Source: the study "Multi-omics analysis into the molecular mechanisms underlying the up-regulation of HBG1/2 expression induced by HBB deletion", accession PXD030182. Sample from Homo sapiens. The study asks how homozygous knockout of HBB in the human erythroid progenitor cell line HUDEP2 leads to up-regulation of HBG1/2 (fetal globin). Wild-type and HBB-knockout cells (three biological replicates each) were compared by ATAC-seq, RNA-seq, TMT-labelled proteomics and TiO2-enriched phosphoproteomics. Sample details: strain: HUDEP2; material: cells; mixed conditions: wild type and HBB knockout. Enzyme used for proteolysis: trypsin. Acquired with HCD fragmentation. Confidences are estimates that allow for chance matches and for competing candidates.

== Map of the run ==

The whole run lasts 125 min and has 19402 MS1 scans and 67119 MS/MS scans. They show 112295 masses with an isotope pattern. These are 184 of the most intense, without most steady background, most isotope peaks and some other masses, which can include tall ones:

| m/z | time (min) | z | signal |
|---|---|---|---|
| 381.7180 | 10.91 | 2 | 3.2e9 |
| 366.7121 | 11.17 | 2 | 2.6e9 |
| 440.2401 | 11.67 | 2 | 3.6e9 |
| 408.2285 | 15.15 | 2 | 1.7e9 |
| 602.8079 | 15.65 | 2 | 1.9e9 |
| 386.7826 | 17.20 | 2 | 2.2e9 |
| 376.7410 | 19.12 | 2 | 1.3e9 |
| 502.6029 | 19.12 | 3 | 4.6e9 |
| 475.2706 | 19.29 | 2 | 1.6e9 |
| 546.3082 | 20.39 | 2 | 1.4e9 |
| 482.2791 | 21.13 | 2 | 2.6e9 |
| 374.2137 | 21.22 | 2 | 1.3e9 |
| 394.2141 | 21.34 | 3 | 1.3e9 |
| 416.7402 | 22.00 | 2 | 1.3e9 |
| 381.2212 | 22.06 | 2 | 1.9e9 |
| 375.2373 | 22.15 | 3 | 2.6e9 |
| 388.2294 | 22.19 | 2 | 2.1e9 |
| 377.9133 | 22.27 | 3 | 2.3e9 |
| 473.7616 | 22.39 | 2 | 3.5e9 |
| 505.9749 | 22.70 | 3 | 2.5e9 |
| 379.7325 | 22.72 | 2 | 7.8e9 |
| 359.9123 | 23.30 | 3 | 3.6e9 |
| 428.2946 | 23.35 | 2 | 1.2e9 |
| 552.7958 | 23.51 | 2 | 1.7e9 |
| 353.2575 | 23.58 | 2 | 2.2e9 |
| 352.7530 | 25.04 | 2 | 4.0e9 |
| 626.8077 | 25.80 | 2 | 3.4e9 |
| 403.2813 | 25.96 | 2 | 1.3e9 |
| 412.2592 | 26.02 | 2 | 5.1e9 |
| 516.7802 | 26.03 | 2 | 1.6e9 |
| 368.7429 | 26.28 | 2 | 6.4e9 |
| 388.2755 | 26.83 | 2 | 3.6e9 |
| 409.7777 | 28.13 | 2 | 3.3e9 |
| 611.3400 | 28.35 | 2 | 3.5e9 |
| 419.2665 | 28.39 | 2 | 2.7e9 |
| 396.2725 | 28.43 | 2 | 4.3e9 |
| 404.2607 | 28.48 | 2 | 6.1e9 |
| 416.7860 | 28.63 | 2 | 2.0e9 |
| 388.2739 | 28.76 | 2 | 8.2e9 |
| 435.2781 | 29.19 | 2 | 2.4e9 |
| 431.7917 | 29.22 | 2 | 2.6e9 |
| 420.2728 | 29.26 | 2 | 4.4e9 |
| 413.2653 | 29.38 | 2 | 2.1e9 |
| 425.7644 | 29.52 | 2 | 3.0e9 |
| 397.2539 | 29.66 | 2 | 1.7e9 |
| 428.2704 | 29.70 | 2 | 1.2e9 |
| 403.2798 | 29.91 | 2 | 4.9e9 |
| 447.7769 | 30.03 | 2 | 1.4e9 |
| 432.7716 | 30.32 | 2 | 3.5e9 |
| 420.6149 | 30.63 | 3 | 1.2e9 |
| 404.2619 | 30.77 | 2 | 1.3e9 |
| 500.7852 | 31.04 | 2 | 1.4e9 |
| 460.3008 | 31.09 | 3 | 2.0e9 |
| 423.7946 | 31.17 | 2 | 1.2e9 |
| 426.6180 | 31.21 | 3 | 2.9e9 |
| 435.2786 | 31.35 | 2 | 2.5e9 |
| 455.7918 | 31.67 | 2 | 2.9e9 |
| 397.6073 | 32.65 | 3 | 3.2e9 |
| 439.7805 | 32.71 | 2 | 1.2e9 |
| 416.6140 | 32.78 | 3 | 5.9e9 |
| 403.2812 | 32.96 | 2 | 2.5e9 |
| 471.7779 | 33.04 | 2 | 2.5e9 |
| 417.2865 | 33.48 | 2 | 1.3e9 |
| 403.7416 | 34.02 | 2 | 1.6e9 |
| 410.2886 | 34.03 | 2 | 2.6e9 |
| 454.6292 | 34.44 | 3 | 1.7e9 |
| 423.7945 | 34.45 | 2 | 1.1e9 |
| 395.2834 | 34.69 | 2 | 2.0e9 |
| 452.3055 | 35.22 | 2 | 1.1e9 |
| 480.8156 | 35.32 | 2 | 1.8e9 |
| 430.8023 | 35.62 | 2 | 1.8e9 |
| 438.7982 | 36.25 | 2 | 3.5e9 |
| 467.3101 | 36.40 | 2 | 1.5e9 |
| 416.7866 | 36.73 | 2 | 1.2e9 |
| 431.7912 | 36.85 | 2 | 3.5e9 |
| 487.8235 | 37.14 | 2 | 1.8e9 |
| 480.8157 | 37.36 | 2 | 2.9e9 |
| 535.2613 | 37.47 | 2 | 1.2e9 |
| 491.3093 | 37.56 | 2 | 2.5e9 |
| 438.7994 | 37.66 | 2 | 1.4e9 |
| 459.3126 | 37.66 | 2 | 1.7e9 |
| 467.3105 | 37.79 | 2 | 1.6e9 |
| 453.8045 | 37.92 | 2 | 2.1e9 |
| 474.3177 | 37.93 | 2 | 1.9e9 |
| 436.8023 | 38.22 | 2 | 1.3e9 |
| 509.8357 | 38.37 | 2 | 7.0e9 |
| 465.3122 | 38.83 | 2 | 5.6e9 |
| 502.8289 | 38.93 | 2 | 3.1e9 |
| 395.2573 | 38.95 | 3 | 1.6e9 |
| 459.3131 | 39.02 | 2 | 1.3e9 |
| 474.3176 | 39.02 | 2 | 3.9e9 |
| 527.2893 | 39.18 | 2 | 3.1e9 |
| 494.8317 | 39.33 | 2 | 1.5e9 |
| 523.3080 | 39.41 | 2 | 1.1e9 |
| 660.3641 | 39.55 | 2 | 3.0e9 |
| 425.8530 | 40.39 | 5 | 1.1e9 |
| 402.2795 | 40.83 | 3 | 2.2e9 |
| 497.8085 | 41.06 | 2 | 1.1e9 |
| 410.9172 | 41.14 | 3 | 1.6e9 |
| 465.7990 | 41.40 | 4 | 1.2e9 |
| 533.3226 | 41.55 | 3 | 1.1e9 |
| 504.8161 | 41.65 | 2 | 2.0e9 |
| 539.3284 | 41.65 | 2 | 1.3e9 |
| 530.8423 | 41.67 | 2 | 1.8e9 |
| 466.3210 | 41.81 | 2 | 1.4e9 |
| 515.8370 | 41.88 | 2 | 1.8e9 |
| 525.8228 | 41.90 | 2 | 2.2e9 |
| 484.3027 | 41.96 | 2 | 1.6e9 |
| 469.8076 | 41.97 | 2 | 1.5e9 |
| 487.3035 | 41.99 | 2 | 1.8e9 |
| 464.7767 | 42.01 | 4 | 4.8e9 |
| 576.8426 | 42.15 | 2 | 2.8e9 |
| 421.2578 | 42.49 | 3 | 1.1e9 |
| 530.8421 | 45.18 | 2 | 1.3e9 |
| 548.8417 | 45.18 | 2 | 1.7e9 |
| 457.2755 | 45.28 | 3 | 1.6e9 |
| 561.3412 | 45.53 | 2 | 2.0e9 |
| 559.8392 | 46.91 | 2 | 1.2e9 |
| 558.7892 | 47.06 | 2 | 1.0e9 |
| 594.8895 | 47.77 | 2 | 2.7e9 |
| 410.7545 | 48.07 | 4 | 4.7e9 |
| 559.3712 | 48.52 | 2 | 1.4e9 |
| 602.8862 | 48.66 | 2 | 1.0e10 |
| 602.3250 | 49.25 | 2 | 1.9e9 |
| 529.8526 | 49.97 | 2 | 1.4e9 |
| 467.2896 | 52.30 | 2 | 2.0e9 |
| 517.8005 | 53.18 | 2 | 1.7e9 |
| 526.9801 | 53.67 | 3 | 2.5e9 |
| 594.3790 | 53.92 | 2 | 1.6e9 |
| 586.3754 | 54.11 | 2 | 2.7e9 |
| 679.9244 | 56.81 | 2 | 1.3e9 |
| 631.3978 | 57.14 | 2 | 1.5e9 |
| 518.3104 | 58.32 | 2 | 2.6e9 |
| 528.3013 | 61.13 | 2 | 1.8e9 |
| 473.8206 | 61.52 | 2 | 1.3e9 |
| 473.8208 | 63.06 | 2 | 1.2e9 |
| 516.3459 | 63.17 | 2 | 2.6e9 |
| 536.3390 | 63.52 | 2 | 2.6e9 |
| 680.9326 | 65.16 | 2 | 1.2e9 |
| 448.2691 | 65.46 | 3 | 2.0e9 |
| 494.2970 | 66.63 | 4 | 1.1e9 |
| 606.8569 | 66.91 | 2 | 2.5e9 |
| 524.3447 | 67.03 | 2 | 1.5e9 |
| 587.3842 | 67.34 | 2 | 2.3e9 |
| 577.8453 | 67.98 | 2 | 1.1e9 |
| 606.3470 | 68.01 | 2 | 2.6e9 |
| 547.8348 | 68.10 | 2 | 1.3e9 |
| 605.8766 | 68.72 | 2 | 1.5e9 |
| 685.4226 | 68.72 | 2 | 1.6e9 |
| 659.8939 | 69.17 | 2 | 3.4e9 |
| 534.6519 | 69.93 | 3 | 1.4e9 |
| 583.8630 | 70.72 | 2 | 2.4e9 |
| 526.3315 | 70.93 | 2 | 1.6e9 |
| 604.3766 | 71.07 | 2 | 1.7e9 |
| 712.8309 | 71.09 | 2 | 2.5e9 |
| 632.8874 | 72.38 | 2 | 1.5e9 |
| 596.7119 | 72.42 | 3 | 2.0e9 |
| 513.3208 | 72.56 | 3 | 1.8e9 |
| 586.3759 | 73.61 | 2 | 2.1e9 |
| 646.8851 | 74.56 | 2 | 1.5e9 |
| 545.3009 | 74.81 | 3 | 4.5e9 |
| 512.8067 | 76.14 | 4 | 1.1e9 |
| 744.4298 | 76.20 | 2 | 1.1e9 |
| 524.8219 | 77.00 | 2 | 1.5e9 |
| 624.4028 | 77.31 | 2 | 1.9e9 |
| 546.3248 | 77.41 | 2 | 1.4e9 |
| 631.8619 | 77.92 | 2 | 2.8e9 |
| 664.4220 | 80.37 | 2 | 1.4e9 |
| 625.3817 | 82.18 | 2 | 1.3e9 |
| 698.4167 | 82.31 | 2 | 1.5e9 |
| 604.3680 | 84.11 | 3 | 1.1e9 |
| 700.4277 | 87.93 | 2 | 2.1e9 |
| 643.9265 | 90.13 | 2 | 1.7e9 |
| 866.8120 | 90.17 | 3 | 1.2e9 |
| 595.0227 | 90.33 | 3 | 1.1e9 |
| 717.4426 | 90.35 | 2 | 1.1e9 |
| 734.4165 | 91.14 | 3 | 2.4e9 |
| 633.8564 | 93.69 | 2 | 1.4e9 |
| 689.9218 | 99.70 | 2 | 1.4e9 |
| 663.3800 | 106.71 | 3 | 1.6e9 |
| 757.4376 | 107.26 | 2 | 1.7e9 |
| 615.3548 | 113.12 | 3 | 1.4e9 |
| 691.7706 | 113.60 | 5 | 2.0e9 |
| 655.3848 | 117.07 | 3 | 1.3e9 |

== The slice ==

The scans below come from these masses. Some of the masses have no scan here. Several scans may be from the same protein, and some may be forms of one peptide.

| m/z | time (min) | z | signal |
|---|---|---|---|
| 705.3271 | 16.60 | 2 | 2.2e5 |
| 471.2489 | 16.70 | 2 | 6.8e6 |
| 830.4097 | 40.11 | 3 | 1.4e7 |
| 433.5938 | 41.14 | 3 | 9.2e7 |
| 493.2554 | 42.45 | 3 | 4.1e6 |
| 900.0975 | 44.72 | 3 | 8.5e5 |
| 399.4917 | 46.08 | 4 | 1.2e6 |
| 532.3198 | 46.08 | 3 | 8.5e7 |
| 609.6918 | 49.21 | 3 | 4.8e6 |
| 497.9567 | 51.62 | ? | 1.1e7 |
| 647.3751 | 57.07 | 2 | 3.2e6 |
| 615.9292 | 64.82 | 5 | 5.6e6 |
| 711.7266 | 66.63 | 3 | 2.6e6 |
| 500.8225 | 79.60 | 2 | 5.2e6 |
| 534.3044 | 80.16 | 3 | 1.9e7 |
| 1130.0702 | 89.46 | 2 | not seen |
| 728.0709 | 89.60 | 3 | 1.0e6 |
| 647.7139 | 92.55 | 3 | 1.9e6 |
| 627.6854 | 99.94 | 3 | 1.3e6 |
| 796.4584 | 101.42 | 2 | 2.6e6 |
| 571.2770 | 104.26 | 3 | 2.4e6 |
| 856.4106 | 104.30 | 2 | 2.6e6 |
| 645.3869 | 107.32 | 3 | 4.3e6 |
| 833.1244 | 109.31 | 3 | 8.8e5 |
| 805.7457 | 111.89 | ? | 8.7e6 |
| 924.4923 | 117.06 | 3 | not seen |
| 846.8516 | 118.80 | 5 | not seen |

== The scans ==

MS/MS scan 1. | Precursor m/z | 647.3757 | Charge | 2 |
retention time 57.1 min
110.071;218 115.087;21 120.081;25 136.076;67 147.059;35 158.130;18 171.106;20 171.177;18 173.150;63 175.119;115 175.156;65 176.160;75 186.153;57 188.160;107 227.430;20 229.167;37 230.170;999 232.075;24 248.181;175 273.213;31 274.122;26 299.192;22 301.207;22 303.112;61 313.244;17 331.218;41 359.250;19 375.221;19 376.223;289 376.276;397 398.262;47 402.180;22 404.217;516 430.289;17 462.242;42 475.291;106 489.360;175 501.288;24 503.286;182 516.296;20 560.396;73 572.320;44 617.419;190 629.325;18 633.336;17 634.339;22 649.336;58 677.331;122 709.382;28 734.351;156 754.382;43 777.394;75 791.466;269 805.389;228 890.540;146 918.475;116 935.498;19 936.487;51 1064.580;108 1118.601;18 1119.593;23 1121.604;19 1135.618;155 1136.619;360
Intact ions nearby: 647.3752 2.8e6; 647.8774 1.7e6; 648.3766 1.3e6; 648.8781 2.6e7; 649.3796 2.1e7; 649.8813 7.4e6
Annotation: 376.28 [y1 +K[+229.1629]]; 489.36 [y2 +L]; 560.40 [y3 +A]; 617.42 [y4 +G]; 791.47 [y5 +C[+71.0371]]; 890.54 [y6 +V]; 404.22 [b1 +[+229.1629]-C[+71.0371]]; 503.29 [b2 +V]; 677.33 [b3 +C[+71.0371]]; 734.35 [b4 +G]; 805.39 [b5 +A]; 918.48 [b6 +L]; 359.25 [y1-NH3]; 376.22 [a1]; 475.29 [a2]; 649.34 [a3]; 777.39 [a5]; 232.08 [int. C[+71.0371]G]; 274.12 [int. VC[+71.0371]]; 303.11 [int. C[+71.0371]GA]; 402.18 [int. VC[+71.0371]GA]; 230.17 [intact tag]
Peptide: [+229.1629]-C[+71.0371]VC[+71.0371]GALK[+229.1629] (prob. 0.90)

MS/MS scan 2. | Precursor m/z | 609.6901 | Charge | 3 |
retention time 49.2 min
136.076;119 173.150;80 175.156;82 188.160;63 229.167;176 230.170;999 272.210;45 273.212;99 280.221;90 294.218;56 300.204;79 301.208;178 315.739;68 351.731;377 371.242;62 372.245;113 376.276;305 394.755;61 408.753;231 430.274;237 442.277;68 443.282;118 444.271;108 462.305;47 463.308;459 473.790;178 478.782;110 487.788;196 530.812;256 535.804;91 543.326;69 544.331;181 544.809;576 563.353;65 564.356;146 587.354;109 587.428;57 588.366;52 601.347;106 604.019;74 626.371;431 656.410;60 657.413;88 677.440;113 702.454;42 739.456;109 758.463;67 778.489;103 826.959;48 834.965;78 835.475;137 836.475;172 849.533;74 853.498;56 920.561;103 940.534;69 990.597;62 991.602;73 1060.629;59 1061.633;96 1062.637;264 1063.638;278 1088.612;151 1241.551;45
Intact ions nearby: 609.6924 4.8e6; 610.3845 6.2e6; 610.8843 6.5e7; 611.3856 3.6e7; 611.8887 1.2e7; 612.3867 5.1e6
Annotation: 376.28 [y1 +K(tmt)]; 463.31 [y2 +S]; 626.37 [y3 +Y]; 739.46 [y4 +I]; 853.50 [y5 +N]; 940.53 [y6 +S]; 587.43 [b1 +(tmt)-K(tmt)]; 294.22 [b1^2]; 702.45 [b2 +D]; 351.73 [b2^2]; 408.75 [b3^2 +N]; 444.27 [b4^2 +A]; 487.79 [b5^2 +S]; 1088.61 [b6 +N]; 544.81 [b6^2]; 601.35 [b7^2 +I]; 836.48 [y5-NH3]; 478.78 [b5-H2O^2]; 535.80 [b6-H2O^2]; 604.02 [p-NH3^3]; 136.08 [immonium Y]; 230.17 [intact tag]
Peptide: (tmt)-K(tmt)DNASNIYSK(tmt) (prob. 0.99)

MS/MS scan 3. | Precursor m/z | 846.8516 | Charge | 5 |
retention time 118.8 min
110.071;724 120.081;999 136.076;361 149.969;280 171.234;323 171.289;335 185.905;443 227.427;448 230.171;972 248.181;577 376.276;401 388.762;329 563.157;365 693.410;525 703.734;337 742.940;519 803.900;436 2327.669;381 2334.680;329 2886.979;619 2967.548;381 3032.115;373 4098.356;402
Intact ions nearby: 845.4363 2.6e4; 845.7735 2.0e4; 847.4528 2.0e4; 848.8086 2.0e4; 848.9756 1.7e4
Annotation: nothing assigned
Peptide: unassigned

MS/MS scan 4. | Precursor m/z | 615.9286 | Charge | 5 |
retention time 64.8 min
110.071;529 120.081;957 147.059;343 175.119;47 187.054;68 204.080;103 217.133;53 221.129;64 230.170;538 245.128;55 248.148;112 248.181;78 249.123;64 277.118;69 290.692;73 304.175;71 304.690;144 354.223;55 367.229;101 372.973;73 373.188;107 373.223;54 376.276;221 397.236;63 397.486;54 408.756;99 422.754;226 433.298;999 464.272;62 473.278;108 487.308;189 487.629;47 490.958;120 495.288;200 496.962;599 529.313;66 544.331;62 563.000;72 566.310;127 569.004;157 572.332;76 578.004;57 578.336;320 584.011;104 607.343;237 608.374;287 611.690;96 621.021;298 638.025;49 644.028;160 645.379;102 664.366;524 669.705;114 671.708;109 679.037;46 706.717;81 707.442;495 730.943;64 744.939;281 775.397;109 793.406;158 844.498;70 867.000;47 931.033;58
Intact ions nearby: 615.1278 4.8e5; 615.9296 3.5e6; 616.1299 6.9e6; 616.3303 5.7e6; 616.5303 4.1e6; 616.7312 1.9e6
Annotation: 376.28 [y1 +K[+229.1629]]; 433.30 [y2 +G]; 607.34 [y3 +C[+71.0371]]; 304.18 [y3^2]; 664.37 [y4 +G]; 793.41 [y5 +E]; 367.23 [b1 +[+229.1629]-H]; 495.29 [b2 +Q]; 248.15 [b2^2]; 608.37 [b3 +L]; 304.69 [b3^2]; 707.44 [b4 +V]; 354.22 [b4^2]; 844.50 [b5 +H]; 422.75 [b5^2]; 473.28 [b6^2 +T]; 566.31 [b8^2 +GE]; 744.94 [b9^2 +K[+229.1629]]; 496.96 [b9^3]; 529.31 [b10^3 +P]; 867.00 [b11^2 +F]; 578.34 [b11^3]; 931.03 [b12^2 +Q]; 621.02 [b12^3]; 679.04 [b13^3 +C[+71.0371]]; 775.40 [y5-H2O]; 464.27 [b6-H2O^2]; 217.13 [int. PF-CO]; 221.13 [int. TF-CO]; 245.13 [int. PF]; 249.12 [int. TF]; 277.12 [int. FE]; 373.19 [int. PFQ]; 487.31 [int. EK[+229.1629]]; 544.33 [int. GEK[+229.1629]]; 645.38 [int. TGEK[+229.1629]]; 110.07 [immonium H]; 120.08 [immonium F]; 230.17 [intact tag]
Peptide: [+229.1629]-HQLVHTGEK[+229.1629]PFQC[+71.0371]TFEGC[+71.0371]GK[+229.1629] (prob. 0.90)

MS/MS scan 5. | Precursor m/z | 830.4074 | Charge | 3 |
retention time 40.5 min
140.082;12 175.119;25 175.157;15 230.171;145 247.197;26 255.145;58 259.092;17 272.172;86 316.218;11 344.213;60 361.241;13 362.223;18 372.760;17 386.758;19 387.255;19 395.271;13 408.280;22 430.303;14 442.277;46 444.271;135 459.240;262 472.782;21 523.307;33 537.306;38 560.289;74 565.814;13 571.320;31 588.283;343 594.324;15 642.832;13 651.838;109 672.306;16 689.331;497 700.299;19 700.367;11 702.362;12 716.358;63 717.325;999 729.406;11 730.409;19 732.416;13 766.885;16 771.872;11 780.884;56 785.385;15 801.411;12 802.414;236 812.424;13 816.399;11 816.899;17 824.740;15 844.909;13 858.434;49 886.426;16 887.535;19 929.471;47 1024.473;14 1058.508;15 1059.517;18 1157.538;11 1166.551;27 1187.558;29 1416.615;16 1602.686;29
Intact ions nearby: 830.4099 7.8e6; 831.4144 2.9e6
Annotation: 175.12 [y1 +R]; 272.17 [y2 +P]; 442.28 [y4 +AV]; 571.32 [y5 +E]; 700.37 [y6 +E]; 801.41 [y7 +T]; 858.43 [y8 +G]; 929.47 [y9 +A]; 1058.51 [y10 +E]; 1187.56 [y11 +E]; 1416.62 [y14 +GGD]; 1602.69 [y16 +GE]; 386.76 [b3^2 +(tmt)-K(tmt)AN]; 887.54 [b4 +D]; 444.27 [b4^2]; 472.78 [b5^2 +G]; 537.31 [b6^2 +E]; 565.81 [b7^2 +G]; 594.32 [b8^2 +G]; 651.84 [b9^2 +D]; 716.36 [b10^2 +E]; 780.88 [b11^2 +E]; 816.40 [b12^2 +A]; 844.91 [b13^2 +G]; 1024.47 [b16^2 +TEE]; 255.15 [y2-NH3]; 700.30 [y14-NH3^2]; 642.83 [b9-H2O^2]; 771.87 [b11-H2O^2]; 886.43 [b14-H2O^2]; 824.74 [p-NH3^3]; 230.17 [intact tag]; 816.90 [b12^2 iso1]; 1059.52 [y10 iso1]
Peptide: (tmt)-K(tmt)ANDGEGGDEEAGTEEAVPR (prob. 0.99)

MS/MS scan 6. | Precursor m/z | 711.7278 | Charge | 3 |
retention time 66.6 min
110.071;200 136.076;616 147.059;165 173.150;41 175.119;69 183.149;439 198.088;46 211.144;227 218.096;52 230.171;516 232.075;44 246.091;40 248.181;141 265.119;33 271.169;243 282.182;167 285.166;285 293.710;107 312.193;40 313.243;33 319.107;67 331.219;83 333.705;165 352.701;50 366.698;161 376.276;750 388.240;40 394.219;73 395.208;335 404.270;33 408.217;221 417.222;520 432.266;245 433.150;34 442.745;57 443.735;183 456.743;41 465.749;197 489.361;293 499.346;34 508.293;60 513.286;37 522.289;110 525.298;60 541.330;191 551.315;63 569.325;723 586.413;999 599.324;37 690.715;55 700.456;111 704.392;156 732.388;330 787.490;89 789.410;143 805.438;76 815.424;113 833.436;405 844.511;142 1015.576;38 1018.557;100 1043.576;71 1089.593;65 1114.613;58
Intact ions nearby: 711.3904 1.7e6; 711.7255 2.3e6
Annotation: 376.28 [y1 +K[+229.1629]]; 489.36 [y2 +L]; 586.41 [y3 +P]; 293.71 [y3^2]; 700.46 [y4 +N]; 787.49 [y5 +S]; 844.51 [y6 +G]; 1018.56 [y7 +C[+71.0371]]; 1089.59 [y8 +A]; 331.22 [b1 +[+229.1629]-T]; 432.27 [b2 +T]; 569.33 [b3 +H]; 285.17 [b3^2]; 732.39 [b4 +Y]; 366.70 [b4^2]; 833.44 [b5 +T]; 417.22 [b5^2]; 465.75 [b6^2 +P]; 1043.58 [b7 +L]; 522.29 [b7^2]; 1114.61 [b8 +A]; 551.32 [b3-H2O]; 815.42 [b5-H2O]; 408.22 [b5-H2O^2]; 456.74 [b6-H2O^2]; 513.29 [b7-H2O^2]; 404.27 [a2]; 541.33 [a3]; 704.39 [a4]; 805.44 [a5]; 1015.58 [a7]; 183.15 [int. PL-CO]; 211.14 [int. PL]; 218.10 [int. AC[+71.0371]-CO]; 232.08 [int. C[+71.0371]G]; 246.09 [int. AC[+71.0371]]; 265.12 [int. YT]; 282.18 [int. PLA]; 312.19 [int. TPL]; 319.11 [int. C[+71.0371]GS]; 433.15 [int. C[+71.0371]GSN]; 110.07 [immonium H]; 136.08 [immonium Y]; 230.17 [intact tag]
Peptide: [+229.1629]-TTHYTPLAC[+71.0371]GSNPLK[+229.1629] at M+1 (prob. 0.90)

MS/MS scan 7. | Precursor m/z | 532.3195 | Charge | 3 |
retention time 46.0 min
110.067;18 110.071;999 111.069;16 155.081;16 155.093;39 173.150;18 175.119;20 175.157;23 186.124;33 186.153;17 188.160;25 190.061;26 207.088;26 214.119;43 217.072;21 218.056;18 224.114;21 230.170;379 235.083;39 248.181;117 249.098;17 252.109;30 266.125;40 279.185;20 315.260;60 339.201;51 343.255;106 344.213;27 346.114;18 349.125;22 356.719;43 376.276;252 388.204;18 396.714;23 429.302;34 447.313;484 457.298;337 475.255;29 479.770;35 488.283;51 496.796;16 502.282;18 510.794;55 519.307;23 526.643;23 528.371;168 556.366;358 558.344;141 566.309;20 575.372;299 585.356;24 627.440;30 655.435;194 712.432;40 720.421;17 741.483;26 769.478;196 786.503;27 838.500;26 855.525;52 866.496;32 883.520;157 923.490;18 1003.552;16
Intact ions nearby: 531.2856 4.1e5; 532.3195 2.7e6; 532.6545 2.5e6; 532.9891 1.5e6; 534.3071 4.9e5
Annotation: 376.28 [y1 +K(tmt)]; 447.31 [y2 +A]; 575.37 [y3 +Q]; 712.43 [y4 +H]; 356.72 [y4^2]; 343.26 [b1 +(tmt)-I]; 457.30 [b2 +N]; 556.37 [b3 +V]; 655.44 [b4 +V]; 769.48 [b5 +N]; 883.52 [b6 +N]; 510.79 [b7^2 +H]; 558.34 [y3-NH3]; 923.49 [y6-NH3]; 866.50 [b6-NH3]; 1003.55 [b7-NH3]; 502.28 [b7-NH3^2]; 566.31 [b8-NH3^2]; 315.26 [a1]; 429.30 [a2]; 528.37 [a3]; 627.44 [a4]; 741.48 [a5]; 855.53 [a6]; 526.64 [p-NH3^3]; 186.12 [int. NV-CO]; 214.12 [int. NV]; 224.11 [int. NH-CO]; 252.11 [int. NH]; 266.13 [int. HQ]; 110.07 [immonium H]; 230.17 [intact tag]
Peptide: (tmt)-INVVNNHQAK(tmt) (prob. 0.99)

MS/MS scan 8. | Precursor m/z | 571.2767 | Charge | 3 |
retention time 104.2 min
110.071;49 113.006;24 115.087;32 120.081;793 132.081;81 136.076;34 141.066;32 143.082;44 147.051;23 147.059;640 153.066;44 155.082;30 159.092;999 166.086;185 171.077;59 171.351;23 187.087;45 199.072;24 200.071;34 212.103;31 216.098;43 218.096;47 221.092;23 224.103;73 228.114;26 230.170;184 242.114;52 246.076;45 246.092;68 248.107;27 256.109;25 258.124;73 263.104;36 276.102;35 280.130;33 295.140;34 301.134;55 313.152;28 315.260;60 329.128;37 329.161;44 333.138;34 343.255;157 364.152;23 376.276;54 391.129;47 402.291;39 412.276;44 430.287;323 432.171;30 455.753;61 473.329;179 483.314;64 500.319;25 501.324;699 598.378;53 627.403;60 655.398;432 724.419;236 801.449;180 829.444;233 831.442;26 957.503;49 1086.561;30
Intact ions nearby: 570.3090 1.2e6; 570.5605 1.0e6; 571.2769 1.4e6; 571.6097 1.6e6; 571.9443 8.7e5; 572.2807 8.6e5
Annotation: 166.09 [y1 +F]; 280.13 [y2 +N]; 343.26 [b1 +[+229.1629]-L]; 430.29 [b2 +S]; 501.32 [b3 +A]; 598.38 [b4 +P]; 655.40 [b5 +G]; 829.44 [b6 +C[+71.0371]]; 1086.56 [b8 +WA]; 263.10 [y2-NH3]; 364.15 [y3-NH3]; 412.28 [b2-H2O]; 483.31 [b3-H2O]; 315.26 [a1]; 402.29 [a2]; 473.33 [a3]; 627.40 [a5]; 801.45 [a6]; 115.09 [int. AA-CO]; 143.08 [int. AA]; 155.08 [int. PG]; 216.10 [int. TN]; 218.10 [int. AC[+71.0371]-CO]; 246.09 [int. AC[+71.0371]]; 248.11 [int. C[+71.0371]T-CO]; 258.12 [int. WA]; 276.10 [int. C[+71.0371]T]; 313.15 [int. SAPG]; 329.13 [int. PGC[+71.0371]]; 329.16 [int. WAA]; 432.17 [int. C[+71.0371]WA]; 120.08 [immonium F]; 159.09 [immonium W]; 230.17 [intact tag]
Peptide: [+229.1629]-LSAPGC[+71.0371]WAAC[+71.0371]TNF (prob. 0.90)

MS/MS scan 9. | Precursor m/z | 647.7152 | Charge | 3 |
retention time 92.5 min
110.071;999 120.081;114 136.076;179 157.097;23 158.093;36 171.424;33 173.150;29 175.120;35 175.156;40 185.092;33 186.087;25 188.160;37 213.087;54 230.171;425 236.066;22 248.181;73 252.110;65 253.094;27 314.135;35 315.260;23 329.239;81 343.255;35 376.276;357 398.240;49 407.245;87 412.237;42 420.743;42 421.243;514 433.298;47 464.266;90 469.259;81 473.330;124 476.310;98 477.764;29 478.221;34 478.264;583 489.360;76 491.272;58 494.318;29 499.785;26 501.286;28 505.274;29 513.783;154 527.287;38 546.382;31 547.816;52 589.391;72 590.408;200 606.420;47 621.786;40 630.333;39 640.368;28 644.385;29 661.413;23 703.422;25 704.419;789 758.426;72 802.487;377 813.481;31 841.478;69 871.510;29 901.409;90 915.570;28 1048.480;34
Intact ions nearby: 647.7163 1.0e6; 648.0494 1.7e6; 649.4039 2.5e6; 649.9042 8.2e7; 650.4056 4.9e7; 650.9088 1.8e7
Annotation: 376.28 [y1 +K(tmt)]; 489.36 [y2 +L]; 590.41 [y3 +T]; 802.49 [y5 +PD]; 915.57 [y6 +L]; 329.24 [b1 +(tmt)-V]; 476.31 [b2 +F]; 589.39 [b3 +L]; 704.42 [b4 +D]; 841.48 [b5 +H]; 421.24 [b5^2]; 478.26 [b6^2 +N]; 513.78 [b7^2 +A]; 412.24 [b5-H2O^2]; 469.26 [b6-H2O^2]; 505.27 [b7-NH3^2]; 813.48 [a5]; 158.09 [int. NA-CO]; 185.09 [int. PD-CO]; 186.09 [int. NA]; 213.09 [int. PD]; 252.11 [int. HN]; 253.09 [int. DH]; 314.14 [int. PDT]; 110.07 [immonium H]; 120.08 [immonium F]; 230.17 [intact tag]
Peptide: (tmt)-VFLDHNALPDTLK(tmt) (prob. 0.99)

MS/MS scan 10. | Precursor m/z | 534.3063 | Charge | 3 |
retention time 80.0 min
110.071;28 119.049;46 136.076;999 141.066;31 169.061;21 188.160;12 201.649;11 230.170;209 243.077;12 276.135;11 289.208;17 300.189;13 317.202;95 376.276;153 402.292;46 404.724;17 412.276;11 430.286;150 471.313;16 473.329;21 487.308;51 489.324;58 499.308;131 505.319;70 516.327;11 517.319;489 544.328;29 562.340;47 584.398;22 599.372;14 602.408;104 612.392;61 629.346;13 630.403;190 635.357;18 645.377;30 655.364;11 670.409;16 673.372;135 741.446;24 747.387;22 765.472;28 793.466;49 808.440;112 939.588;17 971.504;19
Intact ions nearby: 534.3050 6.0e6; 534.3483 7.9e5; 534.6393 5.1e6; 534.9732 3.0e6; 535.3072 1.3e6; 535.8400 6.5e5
Annotation: nothing assigned
Peptide: unidentified

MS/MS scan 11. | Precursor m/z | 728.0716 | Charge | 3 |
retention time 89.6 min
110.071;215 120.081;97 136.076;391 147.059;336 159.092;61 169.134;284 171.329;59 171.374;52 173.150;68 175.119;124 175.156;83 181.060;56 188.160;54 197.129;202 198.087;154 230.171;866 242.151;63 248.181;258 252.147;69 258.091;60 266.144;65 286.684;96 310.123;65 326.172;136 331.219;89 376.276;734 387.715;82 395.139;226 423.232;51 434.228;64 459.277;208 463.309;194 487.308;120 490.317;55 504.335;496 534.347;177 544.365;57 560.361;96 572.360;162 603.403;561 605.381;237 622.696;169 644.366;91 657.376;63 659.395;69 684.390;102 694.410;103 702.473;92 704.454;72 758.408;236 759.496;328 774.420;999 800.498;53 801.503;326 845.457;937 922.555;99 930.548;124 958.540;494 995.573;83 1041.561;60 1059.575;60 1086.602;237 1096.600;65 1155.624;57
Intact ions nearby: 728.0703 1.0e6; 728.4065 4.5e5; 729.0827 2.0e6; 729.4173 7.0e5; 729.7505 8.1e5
Annotation: 376.28 [y1 +K[+229.1629]]; 504.34 [y2 +Q]; 603.40 [y3 +V]; 702.47 [y4 +V]; 759.50 [y5 +G]; 922.56 [y6 +Y]; 1096.60 [y7 +C[+71.0371]]; 331.22 [b1 +[+229.1629]-T]; 459.28 [b2 +Q]; 572.36 [b3 +L]; 659.40 [b4 +S]; 774.42 [b5 +D]; 845.46 [b6 +A]; 958.54 [b7 +I]; 1086.60 [b8 +Q]; 487.31 [y2-NH3]; 544.37 [a3]; 930.55 [a7]; 242.15 [int. QL]; 395.14 [int. C[+71.0371]YG]; 136.08 [immonium Y]; 230.17 [intact tag]
Peptide: [+229.1629]-TQLSDAIQC[+71.0371]YGVVQK[+229.1629] (prob. 0.90)

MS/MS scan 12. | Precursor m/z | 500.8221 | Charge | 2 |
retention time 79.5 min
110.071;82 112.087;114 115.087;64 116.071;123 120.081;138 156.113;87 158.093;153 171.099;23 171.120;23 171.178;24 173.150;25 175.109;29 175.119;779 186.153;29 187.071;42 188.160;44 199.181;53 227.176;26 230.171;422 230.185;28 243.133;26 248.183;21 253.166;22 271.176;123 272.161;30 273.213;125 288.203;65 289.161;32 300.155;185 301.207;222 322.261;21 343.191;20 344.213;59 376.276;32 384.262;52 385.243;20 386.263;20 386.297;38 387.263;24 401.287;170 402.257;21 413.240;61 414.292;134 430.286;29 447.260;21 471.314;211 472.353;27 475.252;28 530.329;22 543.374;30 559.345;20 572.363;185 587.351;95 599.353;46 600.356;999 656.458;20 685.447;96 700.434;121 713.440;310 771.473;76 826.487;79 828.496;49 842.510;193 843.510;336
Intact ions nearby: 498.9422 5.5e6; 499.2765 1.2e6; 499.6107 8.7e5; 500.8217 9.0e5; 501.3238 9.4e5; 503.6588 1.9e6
Annotation: 175.12 [y1 +R]; 288.20 [y2 +L]; 401.29 [y3 +L]; 530.33 [y4 +E]; 587.35 [y5 +G]; 700.43 [y6 +L]; 301.21 [b1 +(tmt)-A]; 414.29 [b2 +L]; 471.31 [b3 +G]; 600.36 [b4 +E]; 713.44 [b5 +L]; 158.09 [y1-NH3]; 271.18 [y2-NH3]; 384.26 [y3-NH3]; 273.21 [a1]; 386.30 [a2]; 572.36 [a4]; 685.45 [a5]; 187.07 [int. GE]; 199.18 [int. LL-CO]; 227.18 [int. LL]; 243.13 [int. EL]; 300.16 [int. LGE]; 413.24 [int. LGEL]; 112.09 [immonium R-NH3]; 230.17 [intact tag]
Peptide: (tmt)-ALGELLR (prob. 0.90)

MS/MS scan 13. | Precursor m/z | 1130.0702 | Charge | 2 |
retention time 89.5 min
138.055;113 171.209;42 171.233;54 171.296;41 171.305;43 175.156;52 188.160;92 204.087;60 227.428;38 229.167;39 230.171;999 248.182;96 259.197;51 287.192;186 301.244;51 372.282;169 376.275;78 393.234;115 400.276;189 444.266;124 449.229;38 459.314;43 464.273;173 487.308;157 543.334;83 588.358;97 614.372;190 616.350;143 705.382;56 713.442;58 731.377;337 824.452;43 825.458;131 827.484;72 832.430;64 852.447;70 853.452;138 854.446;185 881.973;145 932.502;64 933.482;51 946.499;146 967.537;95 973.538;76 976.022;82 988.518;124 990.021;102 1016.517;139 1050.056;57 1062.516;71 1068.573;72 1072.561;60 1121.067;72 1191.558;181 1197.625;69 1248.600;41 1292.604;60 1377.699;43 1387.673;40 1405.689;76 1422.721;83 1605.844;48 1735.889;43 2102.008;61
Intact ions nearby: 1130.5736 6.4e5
Annotation: 854.45 [y5]; 967.54 [y6 +L]; 1068.57 [y7 +T]; 1197.63 [y8 +E]; 287.19 [b1 +(tmt)-G]; 400.28 [b2 +L]; 487.31 [b3 +S]; 616.35 [b4 +E]; 731.38 [b5 +D]; 832.43 [b6 +T]; 933.48 [b7 +T]; 1062.52 [b8 +E]; 1191.56 [b9 +E]; 1292.60 [b10 +T]; 1405.69 [b11 +L]; 881.97 [b12^2 +K(tmt)]; 946.50 [b13^2 +E]; 990.02 [b14^2 +S]; 1387.67 [b11-H2O]; 259.20 [a1]; 372.28 [a2]; 459.31 [a3]; 588.36 [a4]; 1377.70 [a11]; 1121.07 [p-H2O^2]; 230.17 [intact tag]
Peptide: (tmt)-GLSEDTTEETLK(tmt)ESFD (prob. 0.99)

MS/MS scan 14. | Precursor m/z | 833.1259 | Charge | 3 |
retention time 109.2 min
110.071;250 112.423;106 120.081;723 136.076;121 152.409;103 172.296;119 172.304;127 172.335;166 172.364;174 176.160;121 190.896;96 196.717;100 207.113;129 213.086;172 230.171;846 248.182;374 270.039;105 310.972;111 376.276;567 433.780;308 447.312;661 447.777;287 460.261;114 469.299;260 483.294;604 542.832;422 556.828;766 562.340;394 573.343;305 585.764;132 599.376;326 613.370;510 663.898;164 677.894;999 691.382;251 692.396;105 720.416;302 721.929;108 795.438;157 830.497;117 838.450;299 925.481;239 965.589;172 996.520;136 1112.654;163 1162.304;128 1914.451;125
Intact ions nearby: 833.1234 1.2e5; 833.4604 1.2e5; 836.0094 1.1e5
Annotation: 376.28 [y1 +K(tmt)]; 447.31 [y2 +A]; 562.34 [y3 +D]; 691.38 [y4 +E]; 838.45 [y5 +F]; 925.48 [y6 +S]; 996.52 [y7 +A]; 447.78 [b4^2]; 965.59 [b5 +A]; 483.29 [b5^2]; 1112.65 [b6 +F]; 556.83 [b6^2]; 613.37 [b7^2 +I]; 677.89 [b8^2 +E]; 120.08 [immonium F]; 136.08 [immonium Y]; 230.17 [intact tag]
Peptide: (tmt)-SK(tmt)GYAFIEFASFEDAK(tmt) (prob. 0.99)

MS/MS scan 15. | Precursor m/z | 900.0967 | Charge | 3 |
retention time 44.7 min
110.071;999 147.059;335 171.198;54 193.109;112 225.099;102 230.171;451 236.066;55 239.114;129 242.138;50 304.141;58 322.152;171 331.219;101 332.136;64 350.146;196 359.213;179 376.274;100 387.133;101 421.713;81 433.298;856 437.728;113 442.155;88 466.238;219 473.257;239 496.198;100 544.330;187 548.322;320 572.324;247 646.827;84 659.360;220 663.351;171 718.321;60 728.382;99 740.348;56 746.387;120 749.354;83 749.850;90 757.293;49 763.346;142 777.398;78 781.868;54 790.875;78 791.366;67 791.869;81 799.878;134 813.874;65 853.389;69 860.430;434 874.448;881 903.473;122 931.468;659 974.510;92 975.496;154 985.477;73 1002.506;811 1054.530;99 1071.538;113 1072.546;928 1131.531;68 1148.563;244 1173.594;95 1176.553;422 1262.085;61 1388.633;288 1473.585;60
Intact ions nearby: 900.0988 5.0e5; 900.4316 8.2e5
Annotation: 376.27 [y1 +K[+229.1629]]; 433.30 [y2 +G]; 548.32 [y3 +D]; 663.35 [y4 +D]; 777.40 [y5 +N]; 874.45 [y6 +P]; 437.73 [y6^2]; 975.50 [y7 +T]; 1072.55 [y8 +P]; 1173.59 [y9 +T]; 359.21 [b1 +[+229.1629]-E]; 473.26 [b2 +N]; 572.32 [b3 +V]; 659.36 [b4 +S]; 746.39 [b5 +S]; 860.43 [b6 +N]; 931.47 [b7 +A]; 1002.51 [b8 +A]; 1176.55 [b9 +C[+71.0371]]; 1388.63 [b11 +PD]; 763.35 [b12^2 +H]; 813.87 [b13^2 +T]; 1054.53 [y8-H2O]; 646.83 [y10-H2O^2]; 728.38 [b5-H2O]; 985.48 [b8-NH3]; 853.39 [b14-H2O^2]; 331.22 [a1]; 544.33 [a3]; 903.47 [a7]; 974.51 [a8]; 1148.56 [a9]; 239.11 [int. HT]; 350.15 [int. PDH]; 387.13 [int. C[+71.0371]PD]; 442.16 [int. PNDD]; 110.07 [immonium H]; 230.17 [intact tag]
Peptide: [+229.1629]-ENVSSNAAC[+71.0371]PDHTPTPNDDGK[+229.1629] (prob. 0.90)

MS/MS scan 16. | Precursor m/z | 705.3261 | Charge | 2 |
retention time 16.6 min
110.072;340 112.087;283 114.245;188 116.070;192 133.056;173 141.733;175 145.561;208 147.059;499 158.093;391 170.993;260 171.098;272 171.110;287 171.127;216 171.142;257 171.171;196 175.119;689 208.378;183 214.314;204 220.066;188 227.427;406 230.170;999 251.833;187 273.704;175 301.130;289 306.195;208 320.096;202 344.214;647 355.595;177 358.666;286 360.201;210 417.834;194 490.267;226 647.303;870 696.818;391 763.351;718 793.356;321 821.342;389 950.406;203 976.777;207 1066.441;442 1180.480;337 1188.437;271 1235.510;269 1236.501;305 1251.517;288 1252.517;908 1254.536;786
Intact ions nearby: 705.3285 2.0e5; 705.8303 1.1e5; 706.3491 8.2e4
Annotation: 175.12 [y1 +R]; 360.20 [y3 +QG]; 763.35 [y6 +C[+71.0371]QT]; 1066.44 [y8 +C[+71.0371]E]; 344.21 [b1 +[+229.1629]-N]; 647.30 [b3 +C[+71.0371]E]; 821.34 [b4 +C[+71.0371]]; 158.09 [y1-NH3]; 490.27 [a2]; 793.36 [a4]; 696.82 [p-NH3^2]; 112.09 [immonium R-NH3]; 230.17 [intact tag]
Peptide: [+229.1629]-NC[+71.0371]EC[+71.0371]QTQGR (prob. 0.90)

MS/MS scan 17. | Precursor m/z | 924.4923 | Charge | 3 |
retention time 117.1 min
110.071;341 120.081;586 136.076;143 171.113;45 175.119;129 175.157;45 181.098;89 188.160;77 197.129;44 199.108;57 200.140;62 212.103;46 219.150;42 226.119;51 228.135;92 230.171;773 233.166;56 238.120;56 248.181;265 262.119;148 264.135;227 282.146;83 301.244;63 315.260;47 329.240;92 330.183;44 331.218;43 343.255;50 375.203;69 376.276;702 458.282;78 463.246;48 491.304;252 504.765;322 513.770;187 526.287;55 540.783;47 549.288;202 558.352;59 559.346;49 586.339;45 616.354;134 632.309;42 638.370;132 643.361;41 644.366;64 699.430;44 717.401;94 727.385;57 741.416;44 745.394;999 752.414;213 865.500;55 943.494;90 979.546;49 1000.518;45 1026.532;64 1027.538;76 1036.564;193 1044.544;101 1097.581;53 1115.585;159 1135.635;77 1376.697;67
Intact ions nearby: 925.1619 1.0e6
Annotation: 376.28 [y1 +K(tmt)]; 491.30 [y2 +N(deam)]; 638.37 [y3 +F]; 752.41 [y4 +N]; 865.50 [y5 +L]; 979.55 [y6 +N]; 1036.56 [y7 +G]; 1135.64 [y8 +V]; 329.24 [b1 +(tmt)-V]; 458.28 [b2 +E]; 616.35 [b4 +GT]; 745.39 [b5 +E]; 943.49 [b7 +PT]; 1044.54 [b8 +T]; 1115.59 [b9 +A]; 1376.70 [b11 +FN]; 727.39 [b5-H2O]; 1026.53 [b8-H2O]; 301.24 [a1]; 717.40 [a5]; 171.11 [int. PT-CO]; 181.10 [int. PT-H2O]; 199.11 [int. PT]; 200.14 [int. NL-CO]; 228.14 [int. NL]; 262.12 [int. FN]; 375.20 [int. FNL]; 632.31 [int. PTTAFN]; 120.08 [immonium F]; 230.17 [intact tag]; 1027.54 [b8-H2O iso1]
Peptide: (tmt)-VEGTEPTTAFNLFVGNLNFN(deam)K(tmt) (prob. 0.99)

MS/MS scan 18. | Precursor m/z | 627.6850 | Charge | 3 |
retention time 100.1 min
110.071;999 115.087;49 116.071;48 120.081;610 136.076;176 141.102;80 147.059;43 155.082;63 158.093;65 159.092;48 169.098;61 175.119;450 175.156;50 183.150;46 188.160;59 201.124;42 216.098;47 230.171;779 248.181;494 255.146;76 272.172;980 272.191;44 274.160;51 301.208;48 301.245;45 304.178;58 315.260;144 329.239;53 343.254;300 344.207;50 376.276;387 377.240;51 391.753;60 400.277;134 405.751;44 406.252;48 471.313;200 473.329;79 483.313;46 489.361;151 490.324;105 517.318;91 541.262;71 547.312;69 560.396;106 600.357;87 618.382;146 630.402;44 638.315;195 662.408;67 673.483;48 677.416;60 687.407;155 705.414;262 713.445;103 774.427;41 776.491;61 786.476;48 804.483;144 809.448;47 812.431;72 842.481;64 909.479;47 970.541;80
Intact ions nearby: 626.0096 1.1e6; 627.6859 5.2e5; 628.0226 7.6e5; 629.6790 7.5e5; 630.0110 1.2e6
Annotation: 175.12 [y1 +R]; 272.17 [y2 +P]; 812.43 [y7]; 909.48 [y8 +P]; 343.25 [b1 +(tmt)-I]; 471.31 [b2 +Q]; 618.38 [b3 +F]; 705.41 [b4 +S]; 804.48 [b5 +V]; 158.09 [y1-NH3]; 255.15 [y2-NH3]; 687.41 [b4-H2O]; 786.48 [b5-H2O]; 315.26 [a1]; 677.42 [a4]; 776.49 [a5]; 541.26 [int. PSQLD]; 638.32 [int. PPSQLD]; 120.08 [immonium F]; 230.17 [intact tag]
Peptide: (tmt)-IQFSVPAPPSQLDPR (prob. 0.99)
Probable second peptide in the scan: (tmt)-LEAGLEQVHLALK(tmt)/3 at m/z 627.05, with 376.28 [y1]; 489.36 [y2]; 560.40 [y3]; 600.36 [b4]; 673.48 [y4]; 713.45 [b5]; 842.48 [b6]; 970.54 [b7]

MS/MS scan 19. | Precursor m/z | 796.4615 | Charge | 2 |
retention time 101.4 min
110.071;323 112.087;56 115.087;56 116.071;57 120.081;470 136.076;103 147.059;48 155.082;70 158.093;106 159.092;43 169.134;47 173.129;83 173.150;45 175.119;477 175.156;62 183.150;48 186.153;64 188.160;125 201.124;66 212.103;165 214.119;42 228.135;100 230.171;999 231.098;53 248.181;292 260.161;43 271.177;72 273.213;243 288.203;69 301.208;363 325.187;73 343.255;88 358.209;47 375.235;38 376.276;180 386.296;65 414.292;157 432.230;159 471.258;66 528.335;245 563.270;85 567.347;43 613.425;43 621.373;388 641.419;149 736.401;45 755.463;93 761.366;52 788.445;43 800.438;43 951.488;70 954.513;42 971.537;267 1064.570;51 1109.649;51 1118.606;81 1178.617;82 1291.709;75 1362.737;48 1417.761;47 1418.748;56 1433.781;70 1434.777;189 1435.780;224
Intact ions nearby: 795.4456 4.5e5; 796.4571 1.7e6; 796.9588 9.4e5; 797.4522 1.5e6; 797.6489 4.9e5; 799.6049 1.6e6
Annotation: 175.12 [y1 +R]; 288.20 [y2 +L]; 375.24 [y3 +S]; 621.37 [y5 +FV]; 736.40 [y6 +D]; 951.49 [y8 +NT]; 1064.57 [y9 +L]; 1178.62 [y10 +N]; 1291.71 [y11 +L]; 301.21 [b1 +(tmt)-A]; 414.29 [b2 +L]; 528.34 [b3 +N]; 641.42 [b4 +L]; 755.46 [b5 +N]; 971.54 [b7 +TD]; 1118.61 [b8 +F]; 158.09 [y1-NH3]; 271.18 [y2-NH3]; 358.21 [y3-NH3]; 954.51 [b7-NH3]; 273.21 [a1]; 386.30 [a2]; 613.43 [a4]; 173.13 [int. SL-CO]; 201.12 [int. SL]; 228.14 [int. LN]; 112.09 [immonium R-NH3]; 120.08 [immonium F]; 230.17 [intact tag]
Peptide: (tmt)-ALNLNTDFVSLR (prob. 0.90)

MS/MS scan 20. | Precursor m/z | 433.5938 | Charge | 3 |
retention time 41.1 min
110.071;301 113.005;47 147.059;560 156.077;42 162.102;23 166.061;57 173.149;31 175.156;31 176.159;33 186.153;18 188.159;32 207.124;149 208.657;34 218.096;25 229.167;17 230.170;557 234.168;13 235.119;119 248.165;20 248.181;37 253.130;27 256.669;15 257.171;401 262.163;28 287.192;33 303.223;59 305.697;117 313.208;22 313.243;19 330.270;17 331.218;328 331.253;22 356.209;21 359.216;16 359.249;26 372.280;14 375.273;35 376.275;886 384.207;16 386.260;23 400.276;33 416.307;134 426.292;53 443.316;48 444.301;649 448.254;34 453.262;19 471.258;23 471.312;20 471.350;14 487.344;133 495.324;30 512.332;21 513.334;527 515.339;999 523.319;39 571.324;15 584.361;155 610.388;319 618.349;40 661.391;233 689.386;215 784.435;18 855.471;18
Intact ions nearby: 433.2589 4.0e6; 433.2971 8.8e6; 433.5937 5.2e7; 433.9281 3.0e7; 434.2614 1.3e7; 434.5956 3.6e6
Annotation: 376.28 [y1 +K[+229.1629]]; 513.33 [y2 +H]; 257.17 [y2^2]; 610.39 [y3 +P]; 305.70 [y3^2]; 784.44 [y4 +C[+71.0371]]; 855.47 [y5 +A]; 331.22 [b1 +[+229.1629]-T]; 444.30 [b2 +I]; 515.34 [b3 +A]; 689.39 [b4 +C[+71.0371]]; 359.25 [y1-NH3]; 495.32 [y2-H2O]; 384.21 [y4-NH3^2]; 426.29 [b2-H2O]; 303.22 [a1]; 416.31 [a2]; 487.34 [a3]; 661.39 [a4]; 207.12 [int. PH-CO]; 235.12 [int. PH]; 110.07 [immonium H]; 230.17 [intact tag]
Peptide: [+229.1629]-TIAC[+71.0371]PHK[+229.1629] (prob. 0.90)

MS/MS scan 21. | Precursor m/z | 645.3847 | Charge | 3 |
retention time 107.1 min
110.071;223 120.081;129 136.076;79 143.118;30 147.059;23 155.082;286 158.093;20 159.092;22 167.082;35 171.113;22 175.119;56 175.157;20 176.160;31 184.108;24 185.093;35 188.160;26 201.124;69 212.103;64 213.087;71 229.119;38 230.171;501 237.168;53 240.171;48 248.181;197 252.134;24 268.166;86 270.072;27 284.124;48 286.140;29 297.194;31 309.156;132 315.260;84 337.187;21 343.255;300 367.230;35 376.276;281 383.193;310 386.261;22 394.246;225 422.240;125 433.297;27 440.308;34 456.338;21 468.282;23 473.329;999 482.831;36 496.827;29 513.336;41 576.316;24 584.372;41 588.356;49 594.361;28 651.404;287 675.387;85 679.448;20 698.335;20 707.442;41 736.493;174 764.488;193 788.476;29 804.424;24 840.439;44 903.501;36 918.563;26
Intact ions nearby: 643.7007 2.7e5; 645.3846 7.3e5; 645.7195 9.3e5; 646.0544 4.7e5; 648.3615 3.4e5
Annotation: 376.28 [y1 +K(tmt)]; 473.33 [y2 +P]; 237.17 [y2^2]; 588.36 [y3 +D]; 675.39 [y4 +S]; 788.48 [y5 +L]; 903.50 [y6 +D]; 343.26 [b1 +(tmt)-L]; 440.31 [b2 +P]; 651.40 [b5 +PGG]; 764.49 [b6 +I]; 918.56 [b8 +PG]; 315.26 [a1]; 736.49 [a6]; 212.10 [int. PGG]; 252.13 [int. PPG]; 268.17 [int. GIP]; 286.14 [int. GID]; 309.16 [int. PPGG]; 383.19 [int. PGID]; 422.24 [int. PPGGI]; 230.17 [intact tag]
Peptide: (tmt)-LPPGGIPGIDLSDPK(tmt) (prob. 0.60); (tmt)-LPPGGLPGIDLSDPK(tmt) (prob. 0.40)

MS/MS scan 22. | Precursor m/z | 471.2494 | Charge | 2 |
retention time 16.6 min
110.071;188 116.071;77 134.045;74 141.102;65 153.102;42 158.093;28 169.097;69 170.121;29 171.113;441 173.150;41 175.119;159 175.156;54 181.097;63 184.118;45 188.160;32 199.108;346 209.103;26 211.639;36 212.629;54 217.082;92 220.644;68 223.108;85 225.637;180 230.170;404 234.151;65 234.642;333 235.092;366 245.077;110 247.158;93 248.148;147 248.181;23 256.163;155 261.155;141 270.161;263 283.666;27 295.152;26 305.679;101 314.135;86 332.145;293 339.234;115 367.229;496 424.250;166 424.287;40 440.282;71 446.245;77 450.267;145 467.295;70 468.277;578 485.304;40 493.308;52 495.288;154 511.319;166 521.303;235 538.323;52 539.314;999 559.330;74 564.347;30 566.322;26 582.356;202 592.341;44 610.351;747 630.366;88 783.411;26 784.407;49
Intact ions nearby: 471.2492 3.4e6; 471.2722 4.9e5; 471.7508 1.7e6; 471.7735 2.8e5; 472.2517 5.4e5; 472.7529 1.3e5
Annotation: 134.05 [y1 +D]; 235.09 [y2 +T]; 332.15 [y3 +P]; 367.23 [b1 +(tmt)-H]; 468.28 [b2 +T]; 539.31 [b3 +A]; 610.35 [b4 +A]; 305.68 [b4^2]; 217.08 [y2-H2O]; 314.14 [y3-H2O]; 450.27 [b2-H2O]; 521.30 [b3-H2O]; 592.34 [b4-H2O]; 339.23 [a1]; 440.28 [a2]; 511.32 [a3]; 582.36 [a4]; 141.10 [int. AP-CO]; 169.10 [int. AP]; 171.11 [int. PT-CO]; 181.10 [int. PT-H2O]; 199.11 [int. PT]; 110.07 [immonium H]; 230.17 [intact tag]
Peptide: (tmt)-HTAAPTD (prob. 0.99)

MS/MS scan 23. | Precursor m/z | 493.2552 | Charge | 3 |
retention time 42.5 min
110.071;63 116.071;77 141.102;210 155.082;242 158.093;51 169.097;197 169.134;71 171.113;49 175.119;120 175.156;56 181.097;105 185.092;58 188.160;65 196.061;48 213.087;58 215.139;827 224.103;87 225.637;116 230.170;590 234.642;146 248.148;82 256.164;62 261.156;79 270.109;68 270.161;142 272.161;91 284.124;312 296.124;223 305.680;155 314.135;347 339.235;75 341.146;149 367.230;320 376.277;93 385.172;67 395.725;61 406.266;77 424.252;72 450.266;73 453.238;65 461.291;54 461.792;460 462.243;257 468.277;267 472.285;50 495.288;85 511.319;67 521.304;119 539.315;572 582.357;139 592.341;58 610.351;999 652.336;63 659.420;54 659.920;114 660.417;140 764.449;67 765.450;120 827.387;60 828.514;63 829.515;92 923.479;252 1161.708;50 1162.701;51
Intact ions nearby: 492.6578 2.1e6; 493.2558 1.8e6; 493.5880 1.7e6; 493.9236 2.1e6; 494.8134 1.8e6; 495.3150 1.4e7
Relative to scan 22, the neutral mass is about 536.26 Da heavier. Shared peaks include scan 22's b1, b2, b3, b4 and b4^2.
Annotation: 215.14 [y2 +PV]; 272.16 [y3 +G]; 367.23 [b1 +(tmt)-H]; 468.28 [b2 +T]; 234.64 [b2^2]; 539.32 [b3 +A]; 270.16 [b3^2]; 610.35 [b4 +A]; 305.68 [b4^2]; 923.48 [b7 +PTD]; 462.24 [b7^2]; 450.27 [b2-H2O]; 225.64 [b2-H2O^2]; 521.30 [b3-H2O]; 261.16 [b3-H2O^2]; 592.34 [b4-H2O]; 395.73 [b6-H2O^2]; 453.24 [b7-H2O^2]; 339.24 [a1]; 511.32 [a3]; 582.36 [a4]; 141.10 [int. AP-CO]; 155.08 [int. GP]; 169.10 [int. AP]; 185.09 [int. DP-CO]; 213.09 [int. DP]; 270.11 [int. DGP]; 284.12 [int. DPA]; 296.12 [int. PTD-H2O]; 314.14 [int. PTD]; 341.15 [int. PADG]; 385.17 [int. APTD]; 110.07 [immonium H]; 230.17 [intact tag]
Peptide: (tmt)-HTAAPTDPADGPV (prob. 0.99)

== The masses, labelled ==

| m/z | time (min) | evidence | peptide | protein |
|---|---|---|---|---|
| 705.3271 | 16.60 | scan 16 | [+229.1629]-NC[+71.0371]EC[+71.0371]QTQGR | ITGB2 |
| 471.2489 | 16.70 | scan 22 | (tmt)-HTAAPTD | PLP2 |
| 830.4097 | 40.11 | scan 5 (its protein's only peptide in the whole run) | (tmt)-K(tmt)ANDGEGGDEEAGTEEAVPR | CDC42EP4 (rests on one peptide) |
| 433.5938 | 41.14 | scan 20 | [+229.1629]-TIAC[+71.0371]PHK[+229.1629] | YY1 |
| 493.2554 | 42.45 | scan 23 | (tmt)-HTAAPTDPADGPV | PLP2 |
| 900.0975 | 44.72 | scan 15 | [+229.1629]-ENVSSNAAC[+71.0371]PDHTPTPNDDGK[+229.1629] | GOLGA5 |
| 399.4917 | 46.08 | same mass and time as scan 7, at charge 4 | (tmt)-INVVNNHQAK(tmt) | POLDIP3 |
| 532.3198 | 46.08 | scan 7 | (tmt)-INVVNNHQAK(tmt) | POLDIP3 |
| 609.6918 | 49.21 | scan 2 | (tmt)-K(tmt)DNASNIYSK(tmt) | GOLGA5 |
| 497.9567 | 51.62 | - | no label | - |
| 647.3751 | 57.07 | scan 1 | [+229.1629]-C[+71.0371]VC[+71.0371]GALK[+229.1629] | POLDIP3 |
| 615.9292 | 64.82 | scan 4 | [+229.1629]-HQLVHTGEK[+229.1629]PFQC[+71.0371]TFEGC[+71.0371]GK[+229.1629] | YY1 (or a close relative) |
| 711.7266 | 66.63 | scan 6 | [+229.1629]-TTHYTPLAC[+71.0371]GSNPLK[+229.1629] at M+1 | DKC1 |
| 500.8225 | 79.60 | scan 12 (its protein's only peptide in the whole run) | (tmt)-ALGELLR | FANCE (rests on one peptide) |
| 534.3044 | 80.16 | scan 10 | no label | - |
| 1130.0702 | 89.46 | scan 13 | (tmt)-GLSEDTTEETLK(tmt)ESFD | NCL |
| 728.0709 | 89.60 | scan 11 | [+229.1629]-TQLSDAIQC[+71.0371]YGVVQK[+229.1629] | TSNARE1 |
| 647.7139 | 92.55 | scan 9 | (tmt)-VFLDHNALPDTLK(tmt) | ITGB2 |
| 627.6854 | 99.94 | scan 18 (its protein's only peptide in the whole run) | (tmt)-IQFSVPAPPSQLDPR | PPP1R1B (rests on one peptide) |
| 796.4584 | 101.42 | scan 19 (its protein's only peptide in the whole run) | (tmt)-ALNLNTDFVSLR | ZFP1 (rests on one peptide) |
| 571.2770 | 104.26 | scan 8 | [+229.1629]-LSAPGC[+71.0371]WAAC[+71.0371]TNF | PLP2 |
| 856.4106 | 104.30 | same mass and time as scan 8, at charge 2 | [+229.1629]-LSAPGC[+71.0371]WAAC[+71.0371]TNF | PLP2 |
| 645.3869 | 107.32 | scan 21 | (tmt)-LPPGGIPGIDLSDPK(tmt) (I or L uncertain) | YY1 (or a close relative) |
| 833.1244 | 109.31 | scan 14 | (tmt)-SK(tmt)GYAFIEFASFEDAK(tmt) | NCL |
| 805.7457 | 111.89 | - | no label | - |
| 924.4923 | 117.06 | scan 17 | (tmt)-VEGTEPTTAFNLFVGNLNFN(deam)K(tmt) | NCL |
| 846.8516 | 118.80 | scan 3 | no label | - |

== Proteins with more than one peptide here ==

- Scans 1 and 7: 2 peptides of Polymerase delta-interacting protein 3 (POLDIP3, Q9BY77). These scans cover residues 169-178 and 301-307 of its 421 residues.
- Scans 2 and 15: 2 peptides of Golgin subfamily A member 5 (GOLGA5, Q8TBA6). These scans cover residues 29-38 and 200-220 of its 731 residues.
- Scans 4, 20 and 21: 3 peptides of Transcriptional repressor protein YY1 (YY1, P25490). These scans cover residues 260-274, 295-301 and 343-362 of its 414 residues. 2 of the peptides could also come from a close relative.
- Scans 8, 22 and 23: 3 peptides of Proteolipid protein 2 (PLP2, Q04941). These scans cover residues 7-19 and 140-152 of its 152 residues.
- Scans 9 and 16: 2 peptides of Integrin beta-2 (ITGB2, P05107). These scans cover residues 367-379 and 480-488 of its 769 residues.
- Scans 13, 14 and 17: 3 peptides of Nucleolin (NCL, P19338). These scans cover residues 298-318, 522-537 and 578-593 of its 710 residues.